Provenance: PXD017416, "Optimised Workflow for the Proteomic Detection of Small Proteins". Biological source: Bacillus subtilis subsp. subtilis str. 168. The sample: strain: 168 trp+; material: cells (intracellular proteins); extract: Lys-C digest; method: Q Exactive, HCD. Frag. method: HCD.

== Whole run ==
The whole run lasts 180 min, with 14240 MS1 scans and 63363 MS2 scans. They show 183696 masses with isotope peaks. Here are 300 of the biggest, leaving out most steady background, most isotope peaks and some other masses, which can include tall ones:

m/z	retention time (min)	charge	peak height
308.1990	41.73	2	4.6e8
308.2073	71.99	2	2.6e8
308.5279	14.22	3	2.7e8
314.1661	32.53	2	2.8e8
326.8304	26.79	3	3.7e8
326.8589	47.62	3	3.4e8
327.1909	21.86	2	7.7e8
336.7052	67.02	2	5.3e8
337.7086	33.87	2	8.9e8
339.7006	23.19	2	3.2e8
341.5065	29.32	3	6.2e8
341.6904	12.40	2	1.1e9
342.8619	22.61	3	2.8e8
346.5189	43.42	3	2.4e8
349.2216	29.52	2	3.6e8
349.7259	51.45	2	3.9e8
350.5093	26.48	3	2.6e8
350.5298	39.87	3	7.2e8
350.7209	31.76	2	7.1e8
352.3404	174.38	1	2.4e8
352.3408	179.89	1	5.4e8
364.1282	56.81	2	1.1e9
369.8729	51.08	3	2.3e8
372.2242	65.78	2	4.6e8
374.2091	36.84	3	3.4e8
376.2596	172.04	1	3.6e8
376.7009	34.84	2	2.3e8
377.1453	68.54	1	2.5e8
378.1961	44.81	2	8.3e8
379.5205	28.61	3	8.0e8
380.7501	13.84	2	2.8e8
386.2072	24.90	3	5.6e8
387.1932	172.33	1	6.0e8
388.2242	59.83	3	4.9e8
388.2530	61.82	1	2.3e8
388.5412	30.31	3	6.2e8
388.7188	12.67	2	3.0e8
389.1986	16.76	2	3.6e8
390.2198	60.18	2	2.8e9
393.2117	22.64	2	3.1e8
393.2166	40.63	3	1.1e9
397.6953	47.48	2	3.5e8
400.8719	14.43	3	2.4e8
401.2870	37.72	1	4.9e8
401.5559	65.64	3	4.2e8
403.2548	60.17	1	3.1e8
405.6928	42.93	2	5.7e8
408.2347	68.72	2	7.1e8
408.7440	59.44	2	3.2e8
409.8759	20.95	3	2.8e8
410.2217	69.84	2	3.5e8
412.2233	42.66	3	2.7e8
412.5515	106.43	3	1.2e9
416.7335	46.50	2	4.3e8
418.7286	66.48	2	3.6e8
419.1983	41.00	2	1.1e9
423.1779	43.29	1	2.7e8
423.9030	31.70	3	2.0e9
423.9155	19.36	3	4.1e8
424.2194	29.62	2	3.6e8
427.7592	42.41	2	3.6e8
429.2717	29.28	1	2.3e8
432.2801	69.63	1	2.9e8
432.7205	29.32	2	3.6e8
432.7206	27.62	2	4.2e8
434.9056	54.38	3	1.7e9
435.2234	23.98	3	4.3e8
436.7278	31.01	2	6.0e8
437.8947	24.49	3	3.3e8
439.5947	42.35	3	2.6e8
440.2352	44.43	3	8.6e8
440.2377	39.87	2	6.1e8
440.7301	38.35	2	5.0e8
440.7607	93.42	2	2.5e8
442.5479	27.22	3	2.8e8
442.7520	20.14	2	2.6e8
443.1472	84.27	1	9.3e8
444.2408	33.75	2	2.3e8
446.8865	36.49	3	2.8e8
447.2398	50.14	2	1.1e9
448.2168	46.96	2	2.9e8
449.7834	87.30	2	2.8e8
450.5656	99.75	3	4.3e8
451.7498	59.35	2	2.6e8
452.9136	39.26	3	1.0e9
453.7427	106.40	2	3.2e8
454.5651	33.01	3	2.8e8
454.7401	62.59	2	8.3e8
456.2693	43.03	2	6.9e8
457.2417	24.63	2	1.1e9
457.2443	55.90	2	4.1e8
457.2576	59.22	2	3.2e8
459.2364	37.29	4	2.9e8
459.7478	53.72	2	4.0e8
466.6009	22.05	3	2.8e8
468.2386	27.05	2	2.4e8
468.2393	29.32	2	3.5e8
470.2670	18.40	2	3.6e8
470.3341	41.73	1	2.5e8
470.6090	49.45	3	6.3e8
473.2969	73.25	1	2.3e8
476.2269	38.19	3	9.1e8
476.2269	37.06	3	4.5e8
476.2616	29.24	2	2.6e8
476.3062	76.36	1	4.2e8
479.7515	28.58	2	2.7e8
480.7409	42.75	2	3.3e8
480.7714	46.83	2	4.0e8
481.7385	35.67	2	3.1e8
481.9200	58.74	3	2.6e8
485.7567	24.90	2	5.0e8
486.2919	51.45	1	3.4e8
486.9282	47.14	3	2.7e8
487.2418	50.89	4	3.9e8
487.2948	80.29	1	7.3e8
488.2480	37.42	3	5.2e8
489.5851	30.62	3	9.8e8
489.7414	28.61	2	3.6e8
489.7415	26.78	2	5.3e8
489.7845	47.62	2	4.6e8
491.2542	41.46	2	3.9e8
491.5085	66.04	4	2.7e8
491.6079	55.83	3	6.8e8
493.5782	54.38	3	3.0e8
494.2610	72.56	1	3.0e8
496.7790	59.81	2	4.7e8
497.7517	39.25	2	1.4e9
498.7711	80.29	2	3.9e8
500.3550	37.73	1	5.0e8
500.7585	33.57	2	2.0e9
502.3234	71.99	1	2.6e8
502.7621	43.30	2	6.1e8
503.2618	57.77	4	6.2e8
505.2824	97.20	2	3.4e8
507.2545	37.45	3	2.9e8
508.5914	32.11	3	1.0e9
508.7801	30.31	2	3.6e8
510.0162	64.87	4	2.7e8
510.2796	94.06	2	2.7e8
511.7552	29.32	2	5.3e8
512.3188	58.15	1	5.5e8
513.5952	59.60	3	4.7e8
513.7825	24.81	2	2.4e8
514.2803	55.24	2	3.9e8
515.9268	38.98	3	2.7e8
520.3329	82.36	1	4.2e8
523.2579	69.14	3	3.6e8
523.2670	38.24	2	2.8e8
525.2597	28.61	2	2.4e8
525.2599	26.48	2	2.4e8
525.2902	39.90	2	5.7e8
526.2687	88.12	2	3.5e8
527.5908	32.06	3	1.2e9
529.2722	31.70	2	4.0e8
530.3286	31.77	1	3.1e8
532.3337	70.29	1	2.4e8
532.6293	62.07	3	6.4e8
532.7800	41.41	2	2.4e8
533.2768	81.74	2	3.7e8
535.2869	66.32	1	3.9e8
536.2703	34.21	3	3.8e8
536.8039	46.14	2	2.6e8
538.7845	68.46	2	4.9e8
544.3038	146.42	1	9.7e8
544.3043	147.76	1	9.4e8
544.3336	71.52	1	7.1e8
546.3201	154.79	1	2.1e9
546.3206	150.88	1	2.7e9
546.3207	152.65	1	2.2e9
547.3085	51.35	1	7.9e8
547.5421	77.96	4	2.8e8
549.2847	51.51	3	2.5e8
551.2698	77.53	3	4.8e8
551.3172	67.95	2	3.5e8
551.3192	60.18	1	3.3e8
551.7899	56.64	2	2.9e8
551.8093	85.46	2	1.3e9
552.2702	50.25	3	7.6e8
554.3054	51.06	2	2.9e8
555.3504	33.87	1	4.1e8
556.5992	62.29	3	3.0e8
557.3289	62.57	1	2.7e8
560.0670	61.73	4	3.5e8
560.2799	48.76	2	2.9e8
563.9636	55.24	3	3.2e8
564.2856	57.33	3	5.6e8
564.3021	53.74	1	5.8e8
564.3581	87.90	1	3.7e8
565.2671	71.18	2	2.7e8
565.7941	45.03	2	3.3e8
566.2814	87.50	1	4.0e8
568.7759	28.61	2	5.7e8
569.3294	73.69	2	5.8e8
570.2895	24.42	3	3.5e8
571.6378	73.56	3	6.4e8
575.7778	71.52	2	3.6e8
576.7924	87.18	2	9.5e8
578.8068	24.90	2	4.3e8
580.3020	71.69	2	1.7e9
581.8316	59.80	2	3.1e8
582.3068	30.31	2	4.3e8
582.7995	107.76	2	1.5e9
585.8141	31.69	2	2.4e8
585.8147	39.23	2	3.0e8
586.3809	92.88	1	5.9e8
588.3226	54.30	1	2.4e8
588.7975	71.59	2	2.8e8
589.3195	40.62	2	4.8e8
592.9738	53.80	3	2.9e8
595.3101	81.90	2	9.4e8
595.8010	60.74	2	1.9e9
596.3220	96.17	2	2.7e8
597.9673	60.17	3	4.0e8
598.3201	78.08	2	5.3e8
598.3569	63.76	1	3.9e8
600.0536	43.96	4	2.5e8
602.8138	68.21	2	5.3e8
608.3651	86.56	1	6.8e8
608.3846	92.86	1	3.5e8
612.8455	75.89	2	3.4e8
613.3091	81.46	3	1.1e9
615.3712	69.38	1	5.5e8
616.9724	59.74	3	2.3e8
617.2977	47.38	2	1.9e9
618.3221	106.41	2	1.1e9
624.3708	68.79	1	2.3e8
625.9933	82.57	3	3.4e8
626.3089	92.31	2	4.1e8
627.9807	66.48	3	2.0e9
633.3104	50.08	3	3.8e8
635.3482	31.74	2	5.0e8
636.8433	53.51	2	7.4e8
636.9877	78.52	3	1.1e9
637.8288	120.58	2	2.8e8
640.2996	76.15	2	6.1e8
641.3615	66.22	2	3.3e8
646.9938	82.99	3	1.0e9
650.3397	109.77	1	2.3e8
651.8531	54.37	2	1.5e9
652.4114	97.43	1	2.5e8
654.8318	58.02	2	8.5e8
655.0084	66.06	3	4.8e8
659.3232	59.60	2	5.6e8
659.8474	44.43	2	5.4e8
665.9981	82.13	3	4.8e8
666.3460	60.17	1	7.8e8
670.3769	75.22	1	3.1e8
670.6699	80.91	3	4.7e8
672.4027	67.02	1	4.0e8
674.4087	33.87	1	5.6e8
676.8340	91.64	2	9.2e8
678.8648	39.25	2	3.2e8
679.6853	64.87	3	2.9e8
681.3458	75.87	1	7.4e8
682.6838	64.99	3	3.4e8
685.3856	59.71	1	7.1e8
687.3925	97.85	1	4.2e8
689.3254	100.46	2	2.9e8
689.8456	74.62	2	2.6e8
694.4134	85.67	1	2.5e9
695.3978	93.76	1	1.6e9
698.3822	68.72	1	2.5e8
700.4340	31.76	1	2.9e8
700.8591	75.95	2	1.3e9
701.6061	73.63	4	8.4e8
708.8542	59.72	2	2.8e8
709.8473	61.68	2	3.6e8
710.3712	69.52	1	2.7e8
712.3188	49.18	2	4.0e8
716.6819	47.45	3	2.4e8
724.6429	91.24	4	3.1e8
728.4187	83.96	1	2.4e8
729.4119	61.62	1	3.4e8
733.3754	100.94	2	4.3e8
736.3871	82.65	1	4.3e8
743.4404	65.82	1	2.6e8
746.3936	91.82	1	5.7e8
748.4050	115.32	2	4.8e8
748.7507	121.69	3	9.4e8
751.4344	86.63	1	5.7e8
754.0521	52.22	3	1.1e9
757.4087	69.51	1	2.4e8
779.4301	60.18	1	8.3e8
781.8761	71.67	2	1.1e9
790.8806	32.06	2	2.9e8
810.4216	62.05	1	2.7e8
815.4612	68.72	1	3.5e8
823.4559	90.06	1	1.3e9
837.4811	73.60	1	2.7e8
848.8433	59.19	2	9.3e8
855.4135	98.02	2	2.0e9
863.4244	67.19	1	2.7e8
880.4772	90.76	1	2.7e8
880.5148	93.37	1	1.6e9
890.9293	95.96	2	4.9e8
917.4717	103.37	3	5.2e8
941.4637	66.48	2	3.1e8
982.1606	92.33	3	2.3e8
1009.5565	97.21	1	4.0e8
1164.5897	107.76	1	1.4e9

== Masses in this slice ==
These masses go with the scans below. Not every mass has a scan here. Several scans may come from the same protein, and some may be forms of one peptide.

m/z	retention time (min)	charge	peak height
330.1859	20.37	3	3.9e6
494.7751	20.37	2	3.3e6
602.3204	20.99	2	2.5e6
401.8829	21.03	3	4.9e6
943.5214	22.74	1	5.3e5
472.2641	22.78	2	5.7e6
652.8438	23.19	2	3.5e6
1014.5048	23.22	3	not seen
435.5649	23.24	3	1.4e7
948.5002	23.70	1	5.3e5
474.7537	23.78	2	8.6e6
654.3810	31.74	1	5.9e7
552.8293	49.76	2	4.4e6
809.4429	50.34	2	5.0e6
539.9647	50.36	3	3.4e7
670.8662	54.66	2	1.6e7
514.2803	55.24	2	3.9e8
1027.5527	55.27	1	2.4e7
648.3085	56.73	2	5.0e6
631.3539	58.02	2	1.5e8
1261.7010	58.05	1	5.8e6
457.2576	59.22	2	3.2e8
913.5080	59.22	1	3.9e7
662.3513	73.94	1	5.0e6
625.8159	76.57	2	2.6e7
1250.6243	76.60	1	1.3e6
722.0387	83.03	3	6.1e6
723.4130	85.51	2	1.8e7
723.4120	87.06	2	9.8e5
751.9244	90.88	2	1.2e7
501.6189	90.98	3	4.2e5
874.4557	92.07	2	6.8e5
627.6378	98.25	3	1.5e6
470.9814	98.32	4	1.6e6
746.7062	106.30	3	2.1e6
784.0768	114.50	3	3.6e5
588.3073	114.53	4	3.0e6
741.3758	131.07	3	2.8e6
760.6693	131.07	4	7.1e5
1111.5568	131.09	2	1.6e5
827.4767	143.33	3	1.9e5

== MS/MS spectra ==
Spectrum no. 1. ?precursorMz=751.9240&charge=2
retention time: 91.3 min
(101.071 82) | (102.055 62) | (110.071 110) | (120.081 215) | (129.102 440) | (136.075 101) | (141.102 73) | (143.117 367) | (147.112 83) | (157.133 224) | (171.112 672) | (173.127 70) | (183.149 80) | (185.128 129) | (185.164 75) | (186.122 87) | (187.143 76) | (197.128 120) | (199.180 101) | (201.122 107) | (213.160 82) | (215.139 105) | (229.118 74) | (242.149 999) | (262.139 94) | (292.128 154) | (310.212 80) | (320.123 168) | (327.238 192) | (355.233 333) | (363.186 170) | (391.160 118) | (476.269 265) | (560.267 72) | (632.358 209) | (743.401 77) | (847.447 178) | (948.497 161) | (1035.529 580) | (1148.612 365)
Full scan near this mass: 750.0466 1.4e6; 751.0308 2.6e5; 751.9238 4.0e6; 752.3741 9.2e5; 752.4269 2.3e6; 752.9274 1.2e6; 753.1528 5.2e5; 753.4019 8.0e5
Identified fragments: y1 +K at 147.112 | y2 +D at 262.139 | y3 +T at 363.186 | y4 +L at 476.269 | y6 +GV at 632.358 | y8 +SQ at 847.447 | y9 +T at 948.497 | y10 +S at 1035.529 | y11 +I at 1148.612 | b2 +GI at 171.112 | b3 +A at 242.149 | b4 +I at 355.233 | y1-H2O at 129.102 | a2 at 143.117 | a4 at 327.238 | internal IA-CO at 157.133 | internal IS-CO at 173.127 | internal IA at 185.128 | internal VL-CO at 185.164 | internal LT-CO at 187.143 | internal LT-H2O at 197.128 | internal IS at 201.122 | internal VL at 213.160 | internal LT at 215.139 | imm Q at 101.071
Call: GIAIISTSQGVLTDK, probability 99%
Source protein: Small ribosomal subunit protein uS8 (rpsH, P12879)

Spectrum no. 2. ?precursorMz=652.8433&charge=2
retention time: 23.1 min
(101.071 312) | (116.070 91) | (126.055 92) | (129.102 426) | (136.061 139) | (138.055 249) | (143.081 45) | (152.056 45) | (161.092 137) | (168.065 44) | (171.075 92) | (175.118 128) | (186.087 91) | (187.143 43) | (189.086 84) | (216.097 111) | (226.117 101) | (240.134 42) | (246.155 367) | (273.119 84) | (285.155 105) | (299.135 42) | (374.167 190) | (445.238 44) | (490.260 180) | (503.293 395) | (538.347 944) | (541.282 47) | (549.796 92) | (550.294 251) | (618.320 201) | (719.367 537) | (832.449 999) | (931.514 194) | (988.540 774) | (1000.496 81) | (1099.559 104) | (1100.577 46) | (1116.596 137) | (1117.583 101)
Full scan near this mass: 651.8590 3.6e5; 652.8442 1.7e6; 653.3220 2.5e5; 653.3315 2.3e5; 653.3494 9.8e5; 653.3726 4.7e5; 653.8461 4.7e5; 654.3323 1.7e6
Identified fragments: y1 +R at 175.118 | y2 +A at 246.155 | y4 +KE at 503.293 | y5 +D at 618.320 | y6 +T at 719.367 | y7 +L at 832.449 | y8 +V at 931.514 | y9 +G at 988.540 | y10 +Q at 1116.596 | b2 +TS at 189.086 | b4 +QG at 374.167 | y10-H2O(2+) at 549.796 | y10-NH3(2+) at 550.294 | b2-H2O at 171.075 | b3-H2O at 299.135 | a2 at 161.092 | internal QG at 186.087 | internal SQ at 216.097 | internal SQG at 273.119 | internal QGV at 285.155 | imm Q at 101.071
Call: TSQGVLTDKEAR, probability 99%
Source protein: Small ribosomal subunit protein uS8 (rpsH, P12879)

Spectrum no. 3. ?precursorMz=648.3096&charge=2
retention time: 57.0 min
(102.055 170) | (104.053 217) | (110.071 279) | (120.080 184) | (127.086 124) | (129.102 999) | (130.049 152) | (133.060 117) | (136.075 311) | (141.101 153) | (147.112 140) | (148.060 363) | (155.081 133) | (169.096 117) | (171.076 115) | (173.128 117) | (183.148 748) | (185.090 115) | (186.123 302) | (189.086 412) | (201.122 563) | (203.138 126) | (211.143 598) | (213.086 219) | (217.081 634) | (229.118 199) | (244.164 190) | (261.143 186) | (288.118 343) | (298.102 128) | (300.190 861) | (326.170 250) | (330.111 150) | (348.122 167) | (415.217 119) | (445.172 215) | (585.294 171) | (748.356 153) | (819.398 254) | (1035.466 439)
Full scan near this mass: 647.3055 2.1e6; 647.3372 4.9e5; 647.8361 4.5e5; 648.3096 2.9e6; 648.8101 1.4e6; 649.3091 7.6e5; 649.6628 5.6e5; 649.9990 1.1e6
Identified fragments: y1 +E at 148.060 | y2 +I at 261.143 | b2 +SE at 217.081 | b3 +A at 288.118 | b10 at 1035.466 | y1-H2O at 130.049 | a2 at 189.086 | imm E at 102.055 | imm Y at 136.075
Call: SEAYKNAGVDIE, probability 70%
Source protein: Phosphoribosylformylglycinamidine cyclo-ligase (purM, P12043), if the peptide is right

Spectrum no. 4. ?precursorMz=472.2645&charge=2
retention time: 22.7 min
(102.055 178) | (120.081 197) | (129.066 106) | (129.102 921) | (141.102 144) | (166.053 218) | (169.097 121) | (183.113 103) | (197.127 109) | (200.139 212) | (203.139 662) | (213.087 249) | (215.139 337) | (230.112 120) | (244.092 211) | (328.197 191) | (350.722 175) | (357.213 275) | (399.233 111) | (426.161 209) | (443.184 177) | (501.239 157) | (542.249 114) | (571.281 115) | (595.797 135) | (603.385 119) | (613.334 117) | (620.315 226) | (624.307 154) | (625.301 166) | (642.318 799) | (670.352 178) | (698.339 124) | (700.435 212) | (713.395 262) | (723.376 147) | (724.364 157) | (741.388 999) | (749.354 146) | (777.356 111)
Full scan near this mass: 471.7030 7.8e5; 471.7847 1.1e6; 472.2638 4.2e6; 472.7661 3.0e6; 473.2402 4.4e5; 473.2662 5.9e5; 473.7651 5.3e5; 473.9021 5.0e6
Identified fragments: y2 +LA at 203.139 | b2 +AK at 200.139 | b3 +Q at 328.197 | b4 +A at 399.233 | b7 +GGE at 642.318 | b8 +V at 741.388 | b2-NH3 at 183.113 | b7-H2O at 624.307 | b8-H2O at 723.376 | b8-NH3 at 724.364 | a8 at 713.395 | internal GGE at 244.092 | imm E at 102.055
Call: AKQAGGEVLA, probability 99%
Source protein: Small ribosomal subunit protein uS8 (rpsH, P12879)

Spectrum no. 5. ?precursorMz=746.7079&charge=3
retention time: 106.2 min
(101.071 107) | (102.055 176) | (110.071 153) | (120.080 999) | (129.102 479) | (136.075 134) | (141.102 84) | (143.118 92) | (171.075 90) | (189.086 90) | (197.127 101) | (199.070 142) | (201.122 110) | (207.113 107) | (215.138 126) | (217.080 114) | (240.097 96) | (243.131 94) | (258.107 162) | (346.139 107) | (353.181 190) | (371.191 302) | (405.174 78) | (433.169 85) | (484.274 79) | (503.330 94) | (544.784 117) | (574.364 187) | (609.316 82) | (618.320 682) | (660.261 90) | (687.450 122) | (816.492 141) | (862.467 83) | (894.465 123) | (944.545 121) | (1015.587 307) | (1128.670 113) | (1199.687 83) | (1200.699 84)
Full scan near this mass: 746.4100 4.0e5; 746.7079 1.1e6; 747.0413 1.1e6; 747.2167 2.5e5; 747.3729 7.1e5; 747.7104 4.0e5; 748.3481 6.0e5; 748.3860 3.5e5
Identified fragments: y4 at 503.330 | y5 +A at 574.364 | y6 +L at 687.450 | y7 +E at 816.492 | y8 +Q at 944.545 | y9 +A at 1015.587 | y10 +I at 1128.670 | y16(2+) at 894.465 | b2 +ES at 217.080 | y1-H2O at 129.102 | y16-CH4SO(2+) at 862.467 | b2-H2O at 199.070 | b3-H2O at 346.139 | b4-H2O at 433.169 | a1 at 102.055 | a2 at 189.086 | internal SL at 201.122 | internal EL-CO at 215.138 | internal QE-H2O at 240.097 | internal EL at 243.131 | internal QE at 258.107 | internal QEL-H2O at 353.181 | internal QEL at 371.191 | internal PSEM(+15.99)QA at 660.261 | imm Q at 101.071 | imm F at 120.080
Call: ESFSPSEM(+15.99)QAIAQELASLRK, probability 90%
Source protein: UPF0435 protein YfkK (yfkK, O35019)

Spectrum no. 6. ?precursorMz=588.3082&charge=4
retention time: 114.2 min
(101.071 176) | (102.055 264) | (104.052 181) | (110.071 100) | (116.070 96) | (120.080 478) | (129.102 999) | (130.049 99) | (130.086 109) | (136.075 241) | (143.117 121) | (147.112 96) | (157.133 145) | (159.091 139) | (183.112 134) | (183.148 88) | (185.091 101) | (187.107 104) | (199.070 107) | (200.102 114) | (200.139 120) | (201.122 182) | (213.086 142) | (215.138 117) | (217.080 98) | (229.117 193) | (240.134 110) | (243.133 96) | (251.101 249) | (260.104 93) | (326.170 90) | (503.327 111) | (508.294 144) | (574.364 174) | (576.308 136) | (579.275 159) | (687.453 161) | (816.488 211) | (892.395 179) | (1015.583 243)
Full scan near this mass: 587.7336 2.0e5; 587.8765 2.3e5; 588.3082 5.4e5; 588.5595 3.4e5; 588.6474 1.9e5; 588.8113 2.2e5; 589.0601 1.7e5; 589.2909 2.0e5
Relative to scan 5, this peptide measures about 112.10 Da heavier. Shared peaks include scan 5's y4, y5, y6, y7 and y9.
Identified fragments: y1 +K at 147.112 | y4 +SLR at 503.327 | y5 +A at 574.364 | y6 +L at 687.453 | y7 +E at 816.488 | y9 +AQ at 1015.583 | y9(2+) at 508.294 | b5 at 579.275 | b8 +PSE at 892.395 | y1-H2O at 129.102 | y1-NH3 at 130.086 | y3-NH3(2+) at 200.139 | b2-H2O at 240.134 | imm Q at 101.071 | imm E at 102.055 | imm M at 104.052 | imm F at 120.080
Call: KESFSPSEMQAIAQELASLRK, probability 90%
Source protein: UPF0435 protein YfkK (yfkK, O35019)

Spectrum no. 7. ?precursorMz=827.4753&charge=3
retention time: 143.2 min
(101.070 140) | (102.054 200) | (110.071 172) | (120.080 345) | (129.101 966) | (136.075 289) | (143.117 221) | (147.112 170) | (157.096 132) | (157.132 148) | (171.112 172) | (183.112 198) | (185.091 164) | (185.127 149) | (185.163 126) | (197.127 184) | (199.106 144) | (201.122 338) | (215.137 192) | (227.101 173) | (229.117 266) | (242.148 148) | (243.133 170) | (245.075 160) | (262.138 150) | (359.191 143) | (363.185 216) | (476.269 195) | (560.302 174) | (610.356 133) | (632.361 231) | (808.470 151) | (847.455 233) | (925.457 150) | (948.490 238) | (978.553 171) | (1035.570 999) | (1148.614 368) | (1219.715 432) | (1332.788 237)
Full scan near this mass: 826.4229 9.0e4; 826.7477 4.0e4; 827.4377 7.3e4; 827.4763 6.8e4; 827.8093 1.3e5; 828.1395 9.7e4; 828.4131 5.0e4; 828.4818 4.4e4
Relative to scan 1, the neutral mass is about 977.57 Da heavier. Recurring here: that scan's y1, y2, y3, y4, y6, y8, y9 and y11. Shifted by that mass: that scan's b3 to 1219.715 (b12 here), b4 to 1332.788 (b13 here).
Identified fragments: y1 +K at 147.112 | y2 +D at 262.138 | y3 +T at 363.185 | y4 +L at 476.269 | y6 +GV at 632.361 | y8 +SQ at 847.455 | y9 +T at 948.490 | y11 +IS at 1148.614 | b2 +EV at 229.117 | b7 at 808.470 | b12 at 1219.715 | b12(2+) at 610.356 | b13 +I at 1332.788 | y1-H2O at 129.101 | a1 at 102.054 | a2 at 201.122 | internal GIA at 242.148 | imm Q at 101.070
Call: EVPRVLNGLGIAIISTSQGVLTDK, probability 90%
Source protein: Small ribosomal subunit protein uS8 (rpsH, P12879)

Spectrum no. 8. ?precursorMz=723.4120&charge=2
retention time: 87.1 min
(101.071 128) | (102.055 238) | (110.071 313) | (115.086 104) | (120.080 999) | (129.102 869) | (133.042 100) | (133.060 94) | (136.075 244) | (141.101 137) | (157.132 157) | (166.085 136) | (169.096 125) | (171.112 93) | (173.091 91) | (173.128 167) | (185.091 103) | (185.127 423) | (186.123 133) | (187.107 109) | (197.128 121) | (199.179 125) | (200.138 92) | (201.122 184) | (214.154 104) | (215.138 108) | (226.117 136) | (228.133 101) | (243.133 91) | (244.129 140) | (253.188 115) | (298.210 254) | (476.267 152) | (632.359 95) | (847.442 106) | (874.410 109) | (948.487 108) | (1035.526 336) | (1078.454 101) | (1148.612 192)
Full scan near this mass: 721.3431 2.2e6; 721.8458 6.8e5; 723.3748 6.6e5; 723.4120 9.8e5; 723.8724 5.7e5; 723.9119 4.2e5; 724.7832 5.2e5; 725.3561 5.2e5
Relative to scan 1, this peptide measures about 57.02 Da lighter. Recurring here: scan 1's y4, y6, y8, y9, y10 and y11. Shifted by that mass: scan 1's b3 to 185.127 (b2 here), b4 to 298.210 (b3 here).
Identified fragments: y4 at 476.267 | y6 +GV at 632.359 | y8 +SQ at 847.442 | y9 +T at 948.487 | y10 +S at 1035.526 | y11 +I at 1148.612 | b2 +IA at 185.127 | b3 +I at 298.210 | y1-H2O at 129.102 | y2-H2O at 244.129 | a2 at 157.132 | imm Q at 101.071
Call: IAIISTSQGVLTDK, probability 99%
Source protein: Small ribosomal subunit protein uS8 (rpsH, P12879)

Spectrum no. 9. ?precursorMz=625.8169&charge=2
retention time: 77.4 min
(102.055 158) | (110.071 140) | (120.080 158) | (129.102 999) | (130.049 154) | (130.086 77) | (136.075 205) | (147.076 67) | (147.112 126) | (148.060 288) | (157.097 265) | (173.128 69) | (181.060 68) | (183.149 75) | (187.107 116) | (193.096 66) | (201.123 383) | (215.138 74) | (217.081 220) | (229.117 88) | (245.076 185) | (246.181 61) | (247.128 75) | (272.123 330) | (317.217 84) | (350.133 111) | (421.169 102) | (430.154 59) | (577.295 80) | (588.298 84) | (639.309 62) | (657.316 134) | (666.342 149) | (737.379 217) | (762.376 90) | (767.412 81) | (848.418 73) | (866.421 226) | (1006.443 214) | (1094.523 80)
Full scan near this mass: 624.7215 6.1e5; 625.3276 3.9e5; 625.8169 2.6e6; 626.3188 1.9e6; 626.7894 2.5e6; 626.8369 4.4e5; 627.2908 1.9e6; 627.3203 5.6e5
Identified fragments: y1 +K at 147.112 | y2 +V at 246.181 | y3 +A at 317.217 | y6 +GYE at 666.342 | y7 +A at 737.379 | y8 +E at 866.421 | y10 +DI at 1094.523 | b2 +GV at 157.097 | b3 +D at 272.123 | y1-NH3 at 130.086 | y8-H2O at 848.418 | y11-H2O(2+) at 588.298 | a2 at 129.102 | internal DI-CO at 201.123 | internal DI at 229.117 | internal GYE at 350.133 | internal EAGY at 421.169 | imm E at 102.055 | imm Y at 136.075
Call: GVDIEAGYEAVK, probability 99%
Source protein: Phosphoribosylformylglycinamidine cyclo-ligase (purM, P12043)

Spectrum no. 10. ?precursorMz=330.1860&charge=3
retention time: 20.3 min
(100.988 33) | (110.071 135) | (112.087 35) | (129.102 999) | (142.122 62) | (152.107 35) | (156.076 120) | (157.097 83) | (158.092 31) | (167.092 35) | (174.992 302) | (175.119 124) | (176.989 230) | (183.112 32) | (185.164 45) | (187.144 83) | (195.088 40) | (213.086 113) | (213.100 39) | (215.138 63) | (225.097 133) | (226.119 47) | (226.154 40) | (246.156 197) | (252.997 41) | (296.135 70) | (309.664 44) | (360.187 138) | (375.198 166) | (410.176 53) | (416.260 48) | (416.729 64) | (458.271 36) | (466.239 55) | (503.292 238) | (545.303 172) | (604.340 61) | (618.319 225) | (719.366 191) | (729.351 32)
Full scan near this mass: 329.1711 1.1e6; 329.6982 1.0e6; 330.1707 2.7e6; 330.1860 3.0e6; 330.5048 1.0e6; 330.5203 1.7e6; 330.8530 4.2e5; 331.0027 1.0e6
Against scan 2, the neutral mass is about 316.14 Da lighter. Recurring here: that scan's y1, y2, y4, y5 and y6.
Identified fragments: y1 +R at 175.119 | y2 +A at 246.156 | y3 +E at 375.198 | y4 +K at 503.292 | y5 +D at 618.319 | y5(2+) at 309.664 | y6 +T at 719.366 | y6(2+) at 360.187 | y7(2+) +L at 416.729 | b2 +GV at 157.097 | y1-NH3 at 158.092 | a2 at 129.102 | internal LT-CO at 187.144 | internal LT at 215.138 | imm R-NH3 at 112.087
Call: GVLTDKEAR, probability 99%
Source protein: Small ribosomal subunit protein uS8 (rpsH, P12879)

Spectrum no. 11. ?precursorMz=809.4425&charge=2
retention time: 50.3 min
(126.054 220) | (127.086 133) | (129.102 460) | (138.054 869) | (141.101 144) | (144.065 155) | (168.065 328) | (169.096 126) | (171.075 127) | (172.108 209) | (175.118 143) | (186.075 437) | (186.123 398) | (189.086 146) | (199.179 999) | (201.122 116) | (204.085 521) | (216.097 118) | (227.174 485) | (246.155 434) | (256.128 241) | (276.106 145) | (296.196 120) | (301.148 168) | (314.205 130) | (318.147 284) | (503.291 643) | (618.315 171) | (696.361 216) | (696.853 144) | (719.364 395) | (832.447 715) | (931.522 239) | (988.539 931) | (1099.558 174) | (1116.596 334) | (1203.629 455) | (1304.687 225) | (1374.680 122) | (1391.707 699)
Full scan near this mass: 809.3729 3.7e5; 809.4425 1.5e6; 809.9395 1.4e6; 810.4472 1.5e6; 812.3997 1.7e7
Against scan 2, the neutral mass is about 313.20 Da heavier. Recurring here: that scan's y2, y4, y5, y6, y7, y8, y9 and y10.
Identified fragments: y1 +R at 175.118 | y2 +A at 246.155 | y4 +KE at 503.291 | y5 +D at 618.315 | y6 +T at 719.364 | y7 +L at 832.447 | y8 +V at 931.522 | y9 +G at 988.539 | y10 +Q at 1116.596 | y11 +S at 1203.629 | y13 +ST at 1391.707 | y13(2+) at 696.361 | b2 +II at 227.174 | b3 +S at 314.205 | y13-NH3 at 1374.680 | b3-H2O at 296.196 | a2 at 199.179 | internal ST-H2O at 171.075 | internal ST at 189.086 | internal IS at 201.122 | internal SQ at 216.097
Call: IISTSQGVLTDKEAR, probability 99%
Source protein: Small ribosomal subunit protein uS8 (rpsH, P12879)

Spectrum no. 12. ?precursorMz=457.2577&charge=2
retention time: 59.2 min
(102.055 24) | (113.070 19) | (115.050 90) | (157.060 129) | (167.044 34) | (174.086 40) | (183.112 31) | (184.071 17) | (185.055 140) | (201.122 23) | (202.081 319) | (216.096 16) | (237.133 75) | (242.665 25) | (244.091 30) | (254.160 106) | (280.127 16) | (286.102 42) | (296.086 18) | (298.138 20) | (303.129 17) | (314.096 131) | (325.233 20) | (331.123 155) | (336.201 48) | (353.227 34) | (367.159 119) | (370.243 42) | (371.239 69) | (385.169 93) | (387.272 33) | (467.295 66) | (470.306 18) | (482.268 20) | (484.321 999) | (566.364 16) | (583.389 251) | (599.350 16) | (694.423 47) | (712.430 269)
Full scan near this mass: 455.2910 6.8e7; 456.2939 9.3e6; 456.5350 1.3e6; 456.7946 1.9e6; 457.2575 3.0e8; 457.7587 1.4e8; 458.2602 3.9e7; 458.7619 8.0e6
Identified fragments: y3 +RVL at 387.272 | y4 +P at 484.321 | y4(2+) at 242.665 | y5 +V at 583.389 | y6 +E at 712.430 | b2 +SN at 202.081 | b3 +E at 331.123 | y3-NH3 at 370.243 | y4-NH3 at 467.295 | y5-NH3 at 566.364 | y6-H2O at 694.423 | b2-H2O at 184.071 | b2-NH3 at 185.055 | b3-NH3 at 314.096 | a2 at 174.086 | a3 at 303.129 | internal NE-CO at 216.096 | internal NE at 244.091 | internal PR at 254.160 | internal VPR at 353.227 | internal EVPR at 482.268 | imm E at 102.055
Call: SNEVPRVL, probability 98%
Source protein: Small ribosomal subunit protein uS8 (rpsH, P12879)

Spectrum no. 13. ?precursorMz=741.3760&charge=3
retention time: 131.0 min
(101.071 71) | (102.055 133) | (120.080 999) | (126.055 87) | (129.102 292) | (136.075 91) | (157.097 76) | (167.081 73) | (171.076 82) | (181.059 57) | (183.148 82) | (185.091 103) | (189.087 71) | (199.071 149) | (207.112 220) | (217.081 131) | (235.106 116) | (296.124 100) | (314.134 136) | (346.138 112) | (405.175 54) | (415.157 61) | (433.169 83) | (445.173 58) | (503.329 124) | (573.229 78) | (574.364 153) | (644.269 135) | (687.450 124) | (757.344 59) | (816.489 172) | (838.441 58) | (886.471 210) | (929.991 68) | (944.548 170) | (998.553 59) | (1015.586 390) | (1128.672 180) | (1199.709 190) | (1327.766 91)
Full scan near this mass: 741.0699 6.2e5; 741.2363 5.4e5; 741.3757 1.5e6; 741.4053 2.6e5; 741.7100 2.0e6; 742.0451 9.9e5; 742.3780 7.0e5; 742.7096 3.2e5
Compared with scan 5, the neutral mass is about 16.00 Da lighter. The peaks in common include scan 5's b2, y4, y5, y6, y7, y8, y9 and y10. Shifted by that mass, divided by the ion's charge: that scan's y16(2+) to 886.471.
Identified fragments: y4 at 503.329 | y5 +A at 574.364 | y6 +L at 687.450 | y7 +E at 816.489 | y8 +Q at 944.548 | y9 +A at 1015.586 | y10 +I at 1128.672 | y11 +A at 1199.709 | y12 +Q at 1327.766 | y16(2+) at 886.471 | y17(2+) +S at 929.991 | b2 +ES at 217.081 | y1-H2O at 129.102 | y9-NH3 at 998.553 | b2-H2O at 199.071 | b3-H2O at 346.138 | b4-H2O at 433.169 | a1 at 102.055 | a2 at 189.087 | internal SP-CO at 157.097 | internal SP-H2O at 167.081 | internal SP at 185.091 | internal SF-CO at 207.112 | internal SF at 235.106 | internal PSE-H2O at 296.124 | internal PSE at 314.134 | internal PSEM at 445.173 | internal PSEMQ at 573.229 | internal PSEMQA at 644.269 | imm Q at 101.071 | imm F at 120.080
Call: ESFSPSEMQAIAQELASLRK, probability 99%
Source protein: UPF0435 protein YfkK (yfkK, O35019)

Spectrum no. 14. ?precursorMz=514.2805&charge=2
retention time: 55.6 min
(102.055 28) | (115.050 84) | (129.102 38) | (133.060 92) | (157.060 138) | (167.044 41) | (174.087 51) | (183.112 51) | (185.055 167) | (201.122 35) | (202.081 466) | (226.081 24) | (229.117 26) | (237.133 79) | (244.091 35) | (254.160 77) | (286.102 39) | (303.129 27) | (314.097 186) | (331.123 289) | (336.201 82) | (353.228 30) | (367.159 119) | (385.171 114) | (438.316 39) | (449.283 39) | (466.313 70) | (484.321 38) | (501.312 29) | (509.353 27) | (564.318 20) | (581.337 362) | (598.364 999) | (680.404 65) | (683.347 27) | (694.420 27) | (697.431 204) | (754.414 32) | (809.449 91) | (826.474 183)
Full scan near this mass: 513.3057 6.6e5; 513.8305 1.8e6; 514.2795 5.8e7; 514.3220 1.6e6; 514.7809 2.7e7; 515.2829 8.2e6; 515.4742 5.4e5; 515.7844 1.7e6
Relative to scan 12, the neutral mass is about 114.05 Da heavier. Recurring here: scan 12's b2 and b3. Moved by the same mass: that scan's y3 to 501.312 (y4 here), y4 to 598.364 (y5 here), y5 to 697.431 (y6 here), y6 to 826.474 (y7 here).
Identified fragments: y1 +N at 133.060 | y4 +RVL at 501.312 | y5 +P at 598.364 | y6 +V at 697.431 | y7 +E at 826.474 | b2 +SN at 202.081 | b3 +E at 331.123 | b6 +VPR at 683.347 | y1-H2O at 115.050 | y2-NH3 at 229.117 | y5-NH3 at 581.337 | y6-NH3 at 680.404 | y7-NH3 at 809.449 | b2-NH3 at 185.055 | b3-NH3 at 314.097 | a2 at 174.087 | a3 at 303.129 | internal NE-H2O at 226.081 | internal NE at 244.091 | internal PR at 254.160 | internal VPR at 353.228 | internal PRVL at 466.313 | imm E at 102.055
Call: SNEVPRVLN, probability 99%
Source protein: Small ribosomal subunit protein uS8 (rpsH, P12879)

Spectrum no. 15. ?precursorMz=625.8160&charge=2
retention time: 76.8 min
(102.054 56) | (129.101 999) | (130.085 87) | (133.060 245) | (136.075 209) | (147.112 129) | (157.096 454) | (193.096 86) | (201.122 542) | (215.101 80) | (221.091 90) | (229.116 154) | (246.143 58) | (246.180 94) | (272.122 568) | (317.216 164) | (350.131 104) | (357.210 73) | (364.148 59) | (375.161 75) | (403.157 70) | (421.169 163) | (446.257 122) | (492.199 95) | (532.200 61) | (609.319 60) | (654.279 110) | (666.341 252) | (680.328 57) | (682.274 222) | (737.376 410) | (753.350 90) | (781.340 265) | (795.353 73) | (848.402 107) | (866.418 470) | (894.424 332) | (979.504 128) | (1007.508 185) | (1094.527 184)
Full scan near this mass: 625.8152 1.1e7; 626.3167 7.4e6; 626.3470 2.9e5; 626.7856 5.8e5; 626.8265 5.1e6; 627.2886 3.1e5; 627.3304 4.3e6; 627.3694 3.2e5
Same precursor as scan 9. Shared peaks include scan 9's b3, y1, y2, y3, y6, y7, y8 and y10.
Identified fragments: y1 +K at 147.112 | y2 +V at 246.180 | y3 +A at 317.216 | y4 +E at 446.257 | y5 +Y at 609.319 | y6 +G at 666.341 | y7 +A at 737.376 | y8 +E at 866.418 | y9 +I at 979.504 | y10 +D at 1094.527 | b2 +GV at 157.096 | b3 +D at 272.122 | y1-NH3 at 130.085 | y8-H2O at 848.402 | a2 at 129.101 | internal GY-CO at 193.096 | internal DI-CO at 201.122 | internal VD at 215.101 | internal GY at 221.091 | internal DI at 229.116 | internal GYE at 350.131 | internal YEA at 364.148 | internal EAGY at 421.169 | imm E at 102.054 | imm Y at 136.075
Call: GVDIEAGYEAVK, probability 99%
Source protein: Phosphoribosylformylglycinamidine cyclo-ligase (purM, P12043)

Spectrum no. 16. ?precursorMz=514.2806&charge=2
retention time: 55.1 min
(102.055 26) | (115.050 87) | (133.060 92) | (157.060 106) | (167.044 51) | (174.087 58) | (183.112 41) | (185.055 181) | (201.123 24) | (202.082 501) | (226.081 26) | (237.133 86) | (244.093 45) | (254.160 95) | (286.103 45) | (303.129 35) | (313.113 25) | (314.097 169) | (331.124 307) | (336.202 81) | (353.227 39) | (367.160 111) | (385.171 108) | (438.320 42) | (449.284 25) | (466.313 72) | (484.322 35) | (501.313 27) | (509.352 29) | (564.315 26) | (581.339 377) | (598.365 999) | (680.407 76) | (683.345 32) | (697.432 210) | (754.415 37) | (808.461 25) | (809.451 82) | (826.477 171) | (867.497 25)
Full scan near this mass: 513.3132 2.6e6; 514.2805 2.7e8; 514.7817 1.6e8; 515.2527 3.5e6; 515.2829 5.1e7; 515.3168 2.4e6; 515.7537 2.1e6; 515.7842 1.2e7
The same precursor as scan 14. The peaks in common include that scan's b2, b3, b6, y1, y4, y5, y6 and y7.
Identified fragments: y1 +N at 133.060 | y4 +RVL at 501.313 | y5 +P at 598.365 | y6 +V at 697.432 | y7 +E at 826.477 | b2 +SN at 202.082 | b3 +E at 331.124 | b6 +VPR at 683.345 | y1-H2O at 115.050 | y5-NH3 at 581.339 | y6-NH3 at 680.407 | y7-H2O at 808.461 | y7-NH3 at 809.451 | b2-NH3 at 185.055 | b3-H2O at 313.113 | b3-NH3 at 314.097 | a2 at 174.087 | a3 at 303.129 | internal NE-H2O at 226.081 | internal NE at 244.093 | internal PR at 254.160 | internal VPR at 353.227 | internal PRVL at 466.313 | imm E at 102.055
Call: SNEVPRVLN, probability 99%
Source protein: Small ribosomal subunit protein uS8 (rpsH, P12879)

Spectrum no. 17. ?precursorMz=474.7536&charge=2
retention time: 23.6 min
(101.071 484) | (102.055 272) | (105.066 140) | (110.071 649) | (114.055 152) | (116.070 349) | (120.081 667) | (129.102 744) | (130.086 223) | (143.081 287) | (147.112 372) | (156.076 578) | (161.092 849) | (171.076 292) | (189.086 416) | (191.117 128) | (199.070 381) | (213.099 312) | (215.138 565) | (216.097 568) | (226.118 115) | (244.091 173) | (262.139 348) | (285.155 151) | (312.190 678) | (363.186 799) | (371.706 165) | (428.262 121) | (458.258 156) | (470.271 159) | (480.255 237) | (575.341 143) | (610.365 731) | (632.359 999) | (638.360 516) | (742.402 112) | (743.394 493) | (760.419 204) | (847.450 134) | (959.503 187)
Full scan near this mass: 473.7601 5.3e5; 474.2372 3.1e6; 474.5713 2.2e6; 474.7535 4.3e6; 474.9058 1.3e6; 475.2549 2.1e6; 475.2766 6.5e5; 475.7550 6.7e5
Against scan 2, this peptide measures about 356.18 Da lighter. Shared peaks include that scan's b2. Moved by the same mass: that scan's y4 to 147.112 (y1 here), y5 to 262.139 (y2 here), y6 to 363.186 (y3 here), y8 to 575.341 (y5 here), y9 to 632.359 (y6 here).
Identified fragments: y1 +K at 147.112 | y2 +D at 262.139 | y3 +T at 363.186 | y5 +VL at 575.341 | y6 +G at 632.359 | y7 +Q at 760.419 | y8 +S at 847.450 | b2 +TS at 189.086 | y1-H2O at 129.102 | y1-NH3 at 130.086 | y4-H2O at 458.258 | y7-H2O at 742.402 | y7-NH3 at 743.394 | y7-H2O(2+) at 371.706 | b2-H2O at 171.076 | a2 at 161.092 | internal QGV at 285.155 | imm Q at 101.071
Call: TSQGVLTDK, probability 99%
Source protein: Small ribosomal subunit protein uS8 (rpsH, P12879)

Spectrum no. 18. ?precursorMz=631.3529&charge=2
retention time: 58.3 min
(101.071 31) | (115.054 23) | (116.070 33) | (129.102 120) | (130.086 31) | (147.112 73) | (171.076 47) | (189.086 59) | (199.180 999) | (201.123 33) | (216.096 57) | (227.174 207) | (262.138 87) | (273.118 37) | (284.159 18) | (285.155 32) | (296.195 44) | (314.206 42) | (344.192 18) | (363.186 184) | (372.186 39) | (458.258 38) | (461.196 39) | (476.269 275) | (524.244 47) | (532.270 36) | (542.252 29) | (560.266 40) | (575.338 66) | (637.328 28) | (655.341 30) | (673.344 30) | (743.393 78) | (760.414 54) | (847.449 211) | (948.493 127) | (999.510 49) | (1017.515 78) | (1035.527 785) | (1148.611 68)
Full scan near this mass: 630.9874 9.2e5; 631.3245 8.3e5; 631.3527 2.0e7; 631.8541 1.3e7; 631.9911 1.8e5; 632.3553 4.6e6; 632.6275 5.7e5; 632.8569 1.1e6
Relative to scan 8, this peptide measures about 184.12 Da lighter. The peaks in common include scan 8's y4, y8, y9, y10 and y11.
Identified fragments: y1 +K at 147.112 | y2 +D at 262.138 | y3 +T at 363.186 | y4 +L at 476.269 | y5 +V at 575.338 | y7 +QG at 760.414 | y8 +S at 847.449 | y9 +T at 948.493 | y10 +S at 1035.527 | y11 +I at 1148.611 | b2 +II at 227.174 | b3 +S at 314.206 | y1-H2O at 129.102 | y1-NH3 at 130.086 | y4-H2O at 458.258 | y7-NH3 at 743.393 | y10-H2O at 1017.515 | b3-H2O at 296.195 | a2 at 199.180 | internal ST-H2O at 171.076 | internal ST at 189.086 | internal IS at 201.123 | internal SQ at 216.096 | internal SQG at 273.118 | internal QGV at 285.155 | internal SQGV at 372.186 | imm Q at 101.071
Call: IISTSQGVLTDK, probability 99%
Source protein: Small ribosomal subunit protein uS8 (rpsH, P12879)

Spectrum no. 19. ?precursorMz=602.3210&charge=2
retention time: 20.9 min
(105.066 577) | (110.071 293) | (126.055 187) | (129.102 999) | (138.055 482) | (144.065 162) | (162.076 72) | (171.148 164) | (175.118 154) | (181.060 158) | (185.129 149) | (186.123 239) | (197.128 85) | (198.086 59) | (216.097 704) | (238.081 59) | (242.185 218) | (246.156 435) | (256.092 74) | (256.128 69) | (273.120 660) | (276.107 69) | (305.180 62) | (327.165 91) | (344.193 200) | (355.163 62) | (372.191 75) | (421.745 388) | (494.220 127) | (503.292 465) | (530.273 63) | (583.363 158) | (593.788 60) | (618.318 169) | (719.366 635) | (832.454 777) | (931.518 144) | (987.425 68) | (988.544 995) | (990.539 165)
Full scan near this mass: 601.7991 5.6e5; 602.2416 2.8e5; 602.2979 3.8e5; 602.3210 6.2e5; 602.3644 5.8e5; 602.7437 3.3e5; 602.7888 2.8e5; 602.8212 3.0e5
Against scan 2, this peptide measures about 101.04 Da lighter. Shared peaks include scan 2's y1, y2, y4, y5, y6, y7, y8 and y9. Shifted by that mass: scan 2's b4 to 273.120 (b3 here).
Identified fragments: y1 +R at 175.118 | y2 +A at 246.156 | y4 +KE at 503.292 | y5 +D at 618.318 | y6 +T at 719.366 | y7 +L at 832.454 | y8 +V at 931.518 | y9 +G at 988.544 | b2 +SQ at 216.097 | b3 +G at 273.120 | b4 +V at 372.191 | b2-H2O at 198.086 | b3-NH3 at 256.092 | b4-NH3 at 355.163 | a4 at 344.193
Call: SQGVLTDKEAR, probability 99%
Source protein: Small ribosomal subunit protein uS8 (rpsH, P12879)

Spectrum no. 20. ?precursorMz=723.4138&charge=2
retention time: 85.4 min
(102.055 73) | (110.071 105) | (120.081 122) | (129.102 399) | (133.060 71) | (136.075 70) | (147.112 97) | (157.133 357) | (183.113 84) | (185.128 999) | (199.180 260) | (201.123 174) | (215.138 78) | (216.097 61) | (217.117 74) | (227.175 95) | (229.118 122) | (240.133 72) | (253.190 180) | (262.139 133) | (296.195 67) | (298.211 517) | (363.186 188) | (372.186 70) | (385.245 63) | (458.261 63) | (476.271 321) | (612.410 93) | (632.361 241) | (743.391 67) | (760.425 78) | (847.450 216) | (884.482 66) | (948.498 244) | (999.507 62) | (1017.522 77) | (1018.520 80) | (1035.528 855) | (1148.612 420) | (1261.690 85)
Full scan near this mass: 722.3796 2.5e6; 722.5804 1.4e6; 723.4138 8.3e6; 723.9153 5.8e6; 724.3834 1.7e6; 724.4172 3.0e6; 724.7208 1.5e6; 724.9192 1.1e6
Same precursor as scan 8, but 2 min earlier. Shared peaks include that scan's b2, b3, y4, y6, y8, y9, y10 and y11.
Identified fragments: y1 +K at 147.112 | y2 +D at 262.139 | y3 +T at 363.186 | y4 +L at 476.271 | y6 +GV at 632.361 | y7 +Q at 760.425 | y8 +S at 847.450 | y9 +T at 948.498 | y10 +S at 1035.528 | y11 +I at 1148.612 | y12 +I at 1261.690 | b2 +IA at 185.128 | b3 +I at 298.211 | y1-H2O at 129.102 | y4-H2O at 458.261 | y7-NH3 at 743.391 | y10-H2O at 1017.522 | a2 at 157.133 | internal IS-H2O at 183.113 | internal II-CO at 199.180 | internal IS at 201.123 | internal LT at 215.138 | internal SQ at 216.097 | internal II at 227.175 | internal SQGV at 372.186 | internal AIIS at 385.245 | y10-H2O+i at 1018.520
Call: IAIISTSQGVLTDK, probability 99%
Source protein: Small ribosomal subunit protein uS8 (rpsH, P12879)

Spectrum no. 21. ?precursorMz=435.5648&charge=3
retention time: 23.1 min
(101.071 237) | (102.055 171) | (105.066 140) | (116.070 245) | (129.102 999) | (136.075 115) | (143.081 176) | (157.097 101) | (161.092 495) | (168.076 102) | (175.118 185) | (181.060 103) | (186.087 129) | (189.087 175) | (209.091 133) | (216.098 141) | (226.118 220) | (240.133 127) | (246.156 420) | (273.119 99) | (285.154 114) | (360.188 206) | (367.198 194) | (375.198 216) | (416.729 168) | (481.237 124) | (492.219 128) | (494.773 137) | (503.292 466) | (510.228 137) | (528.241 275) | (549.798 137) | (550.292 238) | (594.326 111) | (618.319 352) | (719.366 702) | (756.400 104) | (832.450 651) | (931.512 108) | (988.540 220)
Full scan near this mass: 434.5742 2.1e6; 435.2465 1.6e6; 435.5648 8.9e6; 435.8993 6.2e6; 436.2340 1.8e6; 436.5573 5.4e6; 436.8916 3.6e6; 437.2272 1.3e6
The same neutral mass as scan 2, in a different charge state and at about the same time. Shared peaks include scan 2's y1, y2, y4, y5, y6, y7, y8 and y9.
Identified fragments: y1 +R at 175.118 | y2 +A at 246.156 | y3 +E at 375.198 | y4 +K at 503.292 | y5 +D at 618.319 | y6 +T at 719.366 | y6(2+) at 360.188 | y7 +L at 832.450 | y7(2+) at 416.729 | y8 +V at 931.512 | y9 +G at 988.540 | y9(2+) at 494.773 | b2 +TS at 189.087 | y10-H2O(2+) at 549.798 | y10-NH3(2+) at 550.292 | a2 at 161.092 | internal GV-CO at 129.102 | internal GV at 157.097 | internal QG at 186.087 | internal SQ at 216.098 | internal SQG at 273.119 | internal QGV at 285.154 | imm Q at 101.071 | imm E at 102.055
Call: TSQGVLTDKEAR, probability 99%
Source protein: Small ribosomal subunit protein uS8 (rpsH, P12879)

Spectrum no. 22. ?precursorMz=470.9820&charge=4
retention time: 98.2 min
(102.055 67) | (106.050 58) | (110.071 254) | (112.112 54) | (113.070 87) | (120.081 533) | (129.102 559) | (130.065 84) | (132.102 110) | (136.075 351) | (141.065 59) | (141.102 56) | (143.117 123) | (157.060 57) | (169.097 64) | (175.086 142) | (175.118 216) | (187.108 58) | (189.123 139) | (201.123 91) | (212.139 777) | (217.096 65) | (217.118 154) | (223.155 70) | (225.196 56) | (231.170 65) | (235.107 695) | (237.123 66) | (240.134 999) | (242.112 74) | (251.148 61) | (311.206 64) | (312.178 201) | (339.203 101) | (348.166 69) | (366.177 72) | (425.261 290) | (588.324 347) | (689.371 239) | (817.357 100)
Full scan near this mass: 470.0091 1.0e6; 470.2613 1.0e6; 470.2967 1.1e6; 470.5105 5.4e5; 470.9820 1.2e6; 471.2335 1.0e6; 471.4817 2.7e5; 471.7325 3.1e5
Identified fragments: y1 +R at 175.118 | y2 +H at 312.178 | y3 +L at 425.261 | y4 +Y at 588.324 | y5 +T at 689.371 | a2 at 235.107 | internal LH-CO at 223.155 | internal LH at 251.148 | imm E at 102.055 | imm H at 110.071 | imm F at 120.081 | imm Y at 136.075
Call: DFSDEKIEDLTYLHR, probability 90%
Source protein: UPF0435 protein YfkK (yfkK, O35019)

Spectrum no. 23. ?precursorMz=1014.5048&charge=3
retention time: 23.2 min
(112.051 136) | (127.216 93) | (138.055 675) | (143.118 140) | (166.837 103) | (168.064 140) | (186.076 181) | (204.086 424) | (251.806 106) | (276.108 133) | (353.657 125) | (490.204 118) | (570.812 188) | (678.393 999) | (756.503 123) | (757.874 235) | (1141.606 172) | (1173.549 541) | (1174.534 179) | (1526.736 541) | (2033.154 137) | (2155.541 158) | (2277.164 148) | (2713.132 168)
Identified fragments: no ion series assigned
Call: unknown

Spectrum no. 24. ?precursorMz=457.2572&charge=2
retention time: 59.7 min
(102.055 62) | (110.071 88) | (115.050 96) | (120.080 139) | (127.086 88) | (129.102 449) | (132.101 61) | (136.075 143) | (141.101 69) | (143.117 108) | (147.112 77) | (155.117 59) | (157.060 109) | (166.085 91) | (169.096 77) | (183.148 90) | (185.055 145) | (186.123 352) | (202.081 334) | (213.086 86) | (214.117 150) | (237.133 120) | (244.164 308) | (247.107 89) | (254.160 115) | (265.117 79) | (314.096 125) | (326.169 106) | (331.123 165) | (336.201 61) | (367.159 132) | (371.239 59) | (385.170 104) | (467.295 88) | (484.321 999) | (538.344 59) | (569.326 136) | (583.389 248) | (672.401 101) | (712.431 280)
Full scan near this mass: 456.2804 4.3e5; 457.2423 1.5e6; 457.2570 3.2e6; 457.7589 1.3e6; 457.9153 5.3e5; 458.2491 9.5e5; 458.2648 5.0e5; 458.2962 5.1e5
Same precursor as scan 12. Shared peaks include scan 12's b2, b3, y4, y5 and y6.
Identified fragments: y1 +L at 132.101 | y4 +PRV at 484.321 | y5 +V at 583.389 | y6 +E at 712.431 | b2 +SN at 202.081 | b3 +E at 331.123 | y4-NH3 at 467.295 | b2-NH3 at 185.055 | b3-NH3 at 314.096 | internal EVP at 326.169 | imm E at 102.055
Call: SNEVPRVL, probability 98%
Source protein: Small ribosomal subunit protein uS8 (rpsH, P12879)

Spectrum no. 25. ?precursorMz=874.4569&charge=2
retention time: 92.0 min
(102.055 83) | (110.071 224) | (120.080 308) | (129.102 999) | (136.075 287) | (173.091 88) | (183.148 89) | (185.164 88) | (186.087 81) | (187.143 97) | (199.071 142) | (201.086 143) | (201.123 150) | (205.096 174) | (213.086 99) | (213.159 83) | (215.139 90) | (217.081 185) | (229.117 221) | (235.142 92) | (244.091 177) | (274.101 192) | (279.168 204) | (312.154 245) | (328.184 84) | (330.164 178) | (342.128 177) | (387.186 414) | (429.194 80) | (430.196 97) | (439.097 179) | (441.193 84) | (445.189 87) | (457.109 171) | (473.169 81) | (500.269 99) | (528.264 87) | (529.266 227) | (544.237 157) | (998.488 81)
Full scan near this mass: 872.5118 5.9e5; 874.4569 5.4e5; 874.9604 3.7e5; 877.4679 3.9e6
Identified fragments: y1 +W at 205.096 | b2 +EA at 201.086 | b10 at 998.488 | a1 at 102.055 | a2 at 173.091 | imm Y at 136.075
Call: EARAKQAGGEVLAYVW, probability 40%
Source protein: Small ribosomal subunit protein uS8 (rpsH, P12879), if the peptide is right

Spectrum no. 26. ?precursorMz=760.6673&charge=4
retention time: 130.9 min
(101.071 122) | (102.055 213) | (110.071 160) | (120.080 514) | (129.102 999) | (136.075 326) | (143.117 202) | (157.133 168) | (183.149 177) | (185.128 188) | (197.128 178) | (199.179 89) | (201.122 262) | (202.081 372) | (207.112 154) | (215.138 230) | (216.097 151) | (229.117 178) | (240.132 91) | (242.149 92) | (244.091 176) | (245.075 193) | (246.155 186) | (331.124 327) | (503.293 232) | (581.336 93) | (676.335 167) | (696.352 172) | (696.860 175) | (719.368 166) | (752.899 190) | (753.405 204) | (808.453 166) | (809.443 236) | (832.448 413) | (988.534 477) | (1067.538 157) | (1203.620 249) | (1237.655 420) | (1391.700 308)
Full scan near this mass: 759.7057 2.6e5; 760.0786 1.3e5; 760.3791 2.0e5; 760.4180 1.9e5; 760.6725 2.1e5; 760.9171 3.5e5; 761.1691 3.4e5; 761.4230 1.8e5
Identified fragments: y2 +AR at 246.155 | y4 +KE at 503.293 | y6 +TD at 719.368 | y7 +L at 832.448 | y9 +GV at 988.534 | y11 +SQ at 1203.620 | y13 +ST at 1391.700 | y13(2+) at 696.352 | y14(2+) +I at 752.899 | y15(2+) +I at 809.443 | b2 +SN at 202.081 | b3 +E at 331.124 | b10 at 1067.538 | b12 +LG at 1237.655 | internal IA-CO at 157.133 | internal IA at 185.128 | internal VP at 197.128 | internal IS at 201.122 | internal LT at 215.138 | internal SQ at 216.097 | internal EV at 229.117 | internal GIA at 242.149 | internal NE at 244.091 | internal PRVLN(+0.98) at 581.336 | imm Q at 101.071 | imm E at 102.055 | y13(2+)+i at 696.860 | y14(2+)+i at 753.405
Call: SNEVPRVLN(+0.98)GLGIAIISTSQGVLTDKEAR selected as M+1, probability 90%
Source protein: Small ribosomal subunit protein uS8 (rpsH, P12879)

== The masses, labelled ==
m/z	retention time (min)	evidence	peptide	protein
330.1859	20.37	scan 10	GVLTDKEAR	rpsH
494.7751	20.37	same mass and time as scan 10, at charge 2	GVLTDKEAR	rpsH
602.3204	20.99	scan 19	SQGVLTDKEAR	rpsH
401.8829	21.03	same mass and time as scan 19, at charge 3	SQGVLTDKEAR	rpsH
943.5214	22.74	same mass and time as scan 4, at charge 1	AKQAGGEVLA	rpsH
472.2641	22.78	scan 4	AKQAGGEVLA	rpsH
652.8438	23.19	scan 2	TSQGVLTDKEAR	rpsH
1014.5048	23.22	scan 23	unknown	-
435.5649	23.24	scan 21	TSQGVLTDKEAR	rpsH
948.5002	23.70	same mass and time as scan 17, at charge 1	TSQGVLTDK	rpsH
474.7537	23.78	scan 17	TSQGVLTDK	rpsH
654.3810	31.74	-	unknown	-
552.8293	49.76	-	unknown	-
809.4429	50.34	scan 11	IISTSQGVLTDKEAR	rpsH
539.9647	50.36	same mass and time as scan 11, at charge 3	IISTSQGVLTDKEAR	rpsH
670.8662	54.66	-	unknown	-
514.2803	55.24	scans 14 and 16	SNEVPRVLN	rpsH
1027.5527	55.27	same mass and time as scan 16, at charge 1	SNEVPRVLN	rpsH
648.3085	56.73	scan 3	SEAYKNAGVDIE (uncertain)	purM, if the peptide is right
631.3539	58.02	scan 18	IISTSQGVLTDK	rpsH
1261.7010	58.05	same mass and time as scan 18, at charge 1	IISTSQGVLTDK	rpsH
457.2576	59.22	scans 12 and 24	SNEVPRVL	rpsH
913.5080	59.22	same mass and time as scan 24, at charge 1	SNEVPRVL	rpsH
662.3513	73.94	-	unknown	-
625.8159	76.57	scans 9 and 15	GVDIEAGYEAVK	purM
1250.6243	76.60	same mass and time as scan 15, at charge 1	GVDIEAGYEAVK	purM
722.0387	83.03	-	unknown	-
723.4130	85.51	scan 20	IAIISTSQGVLTDK	rpsH
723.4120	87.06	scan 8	IAIISTSQGVLTDK	rpsH
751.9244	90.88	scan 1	GIAIISTSQGVLTDK	rpsH
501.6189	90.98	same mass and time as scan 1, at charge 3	GIAIISTSQGVLTDK	rpsH
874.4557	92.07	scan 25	EARAKQAGGEVLAYVW (only a guess)	rpsH, if the peptide is right
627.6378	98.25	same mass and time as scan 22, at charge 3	DFSDEKIEDLTYLHR	yfkK
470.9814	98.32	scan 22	DFSDEKIEDLTYLHR	yfkK
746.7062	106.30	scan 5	ESFSPSEM(+15.99)QAIAQELASLRK	yfkK
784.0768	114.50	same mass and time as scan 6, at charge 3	KESFSPSEMQAIAQELASLRK	yfkK
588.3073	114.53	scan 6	KESFSPSEMQAIAQELASLRK	yfkK
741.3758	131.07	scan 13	ESFSPSEMQAIAQELASLRK	yfkK
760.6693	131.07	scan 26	SNEVPRVLN(+0.98)GLGIAIISTSQGVLTDKEAR selected as M+1	rpsH
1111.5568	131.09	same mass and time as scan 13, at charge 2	ESFSPSEMQAIAQELASLRK	yfkK
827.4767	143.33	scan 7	EVPRVLNGLGIAIISTSQGVLTDK	rpsH

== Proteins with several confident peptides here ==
- Scans 1, 2, 4, 7, 8, 10, 11, 12, 14, 16, 17, 18, 19, 20, 21, 24 and 26: 13 peptides of Small ribosomal subunit protein uS8 (rpsH, P12879). These scans cover residues 91-129 of its 132 residues. Scan 25 may belong here too.
- Scans 5, 6, 13 and 22: 3 peptides of UPF0435 protein YfkK (yfkK, O35019). These scans cover residues 32-46 and 51-71 of its 71 residues.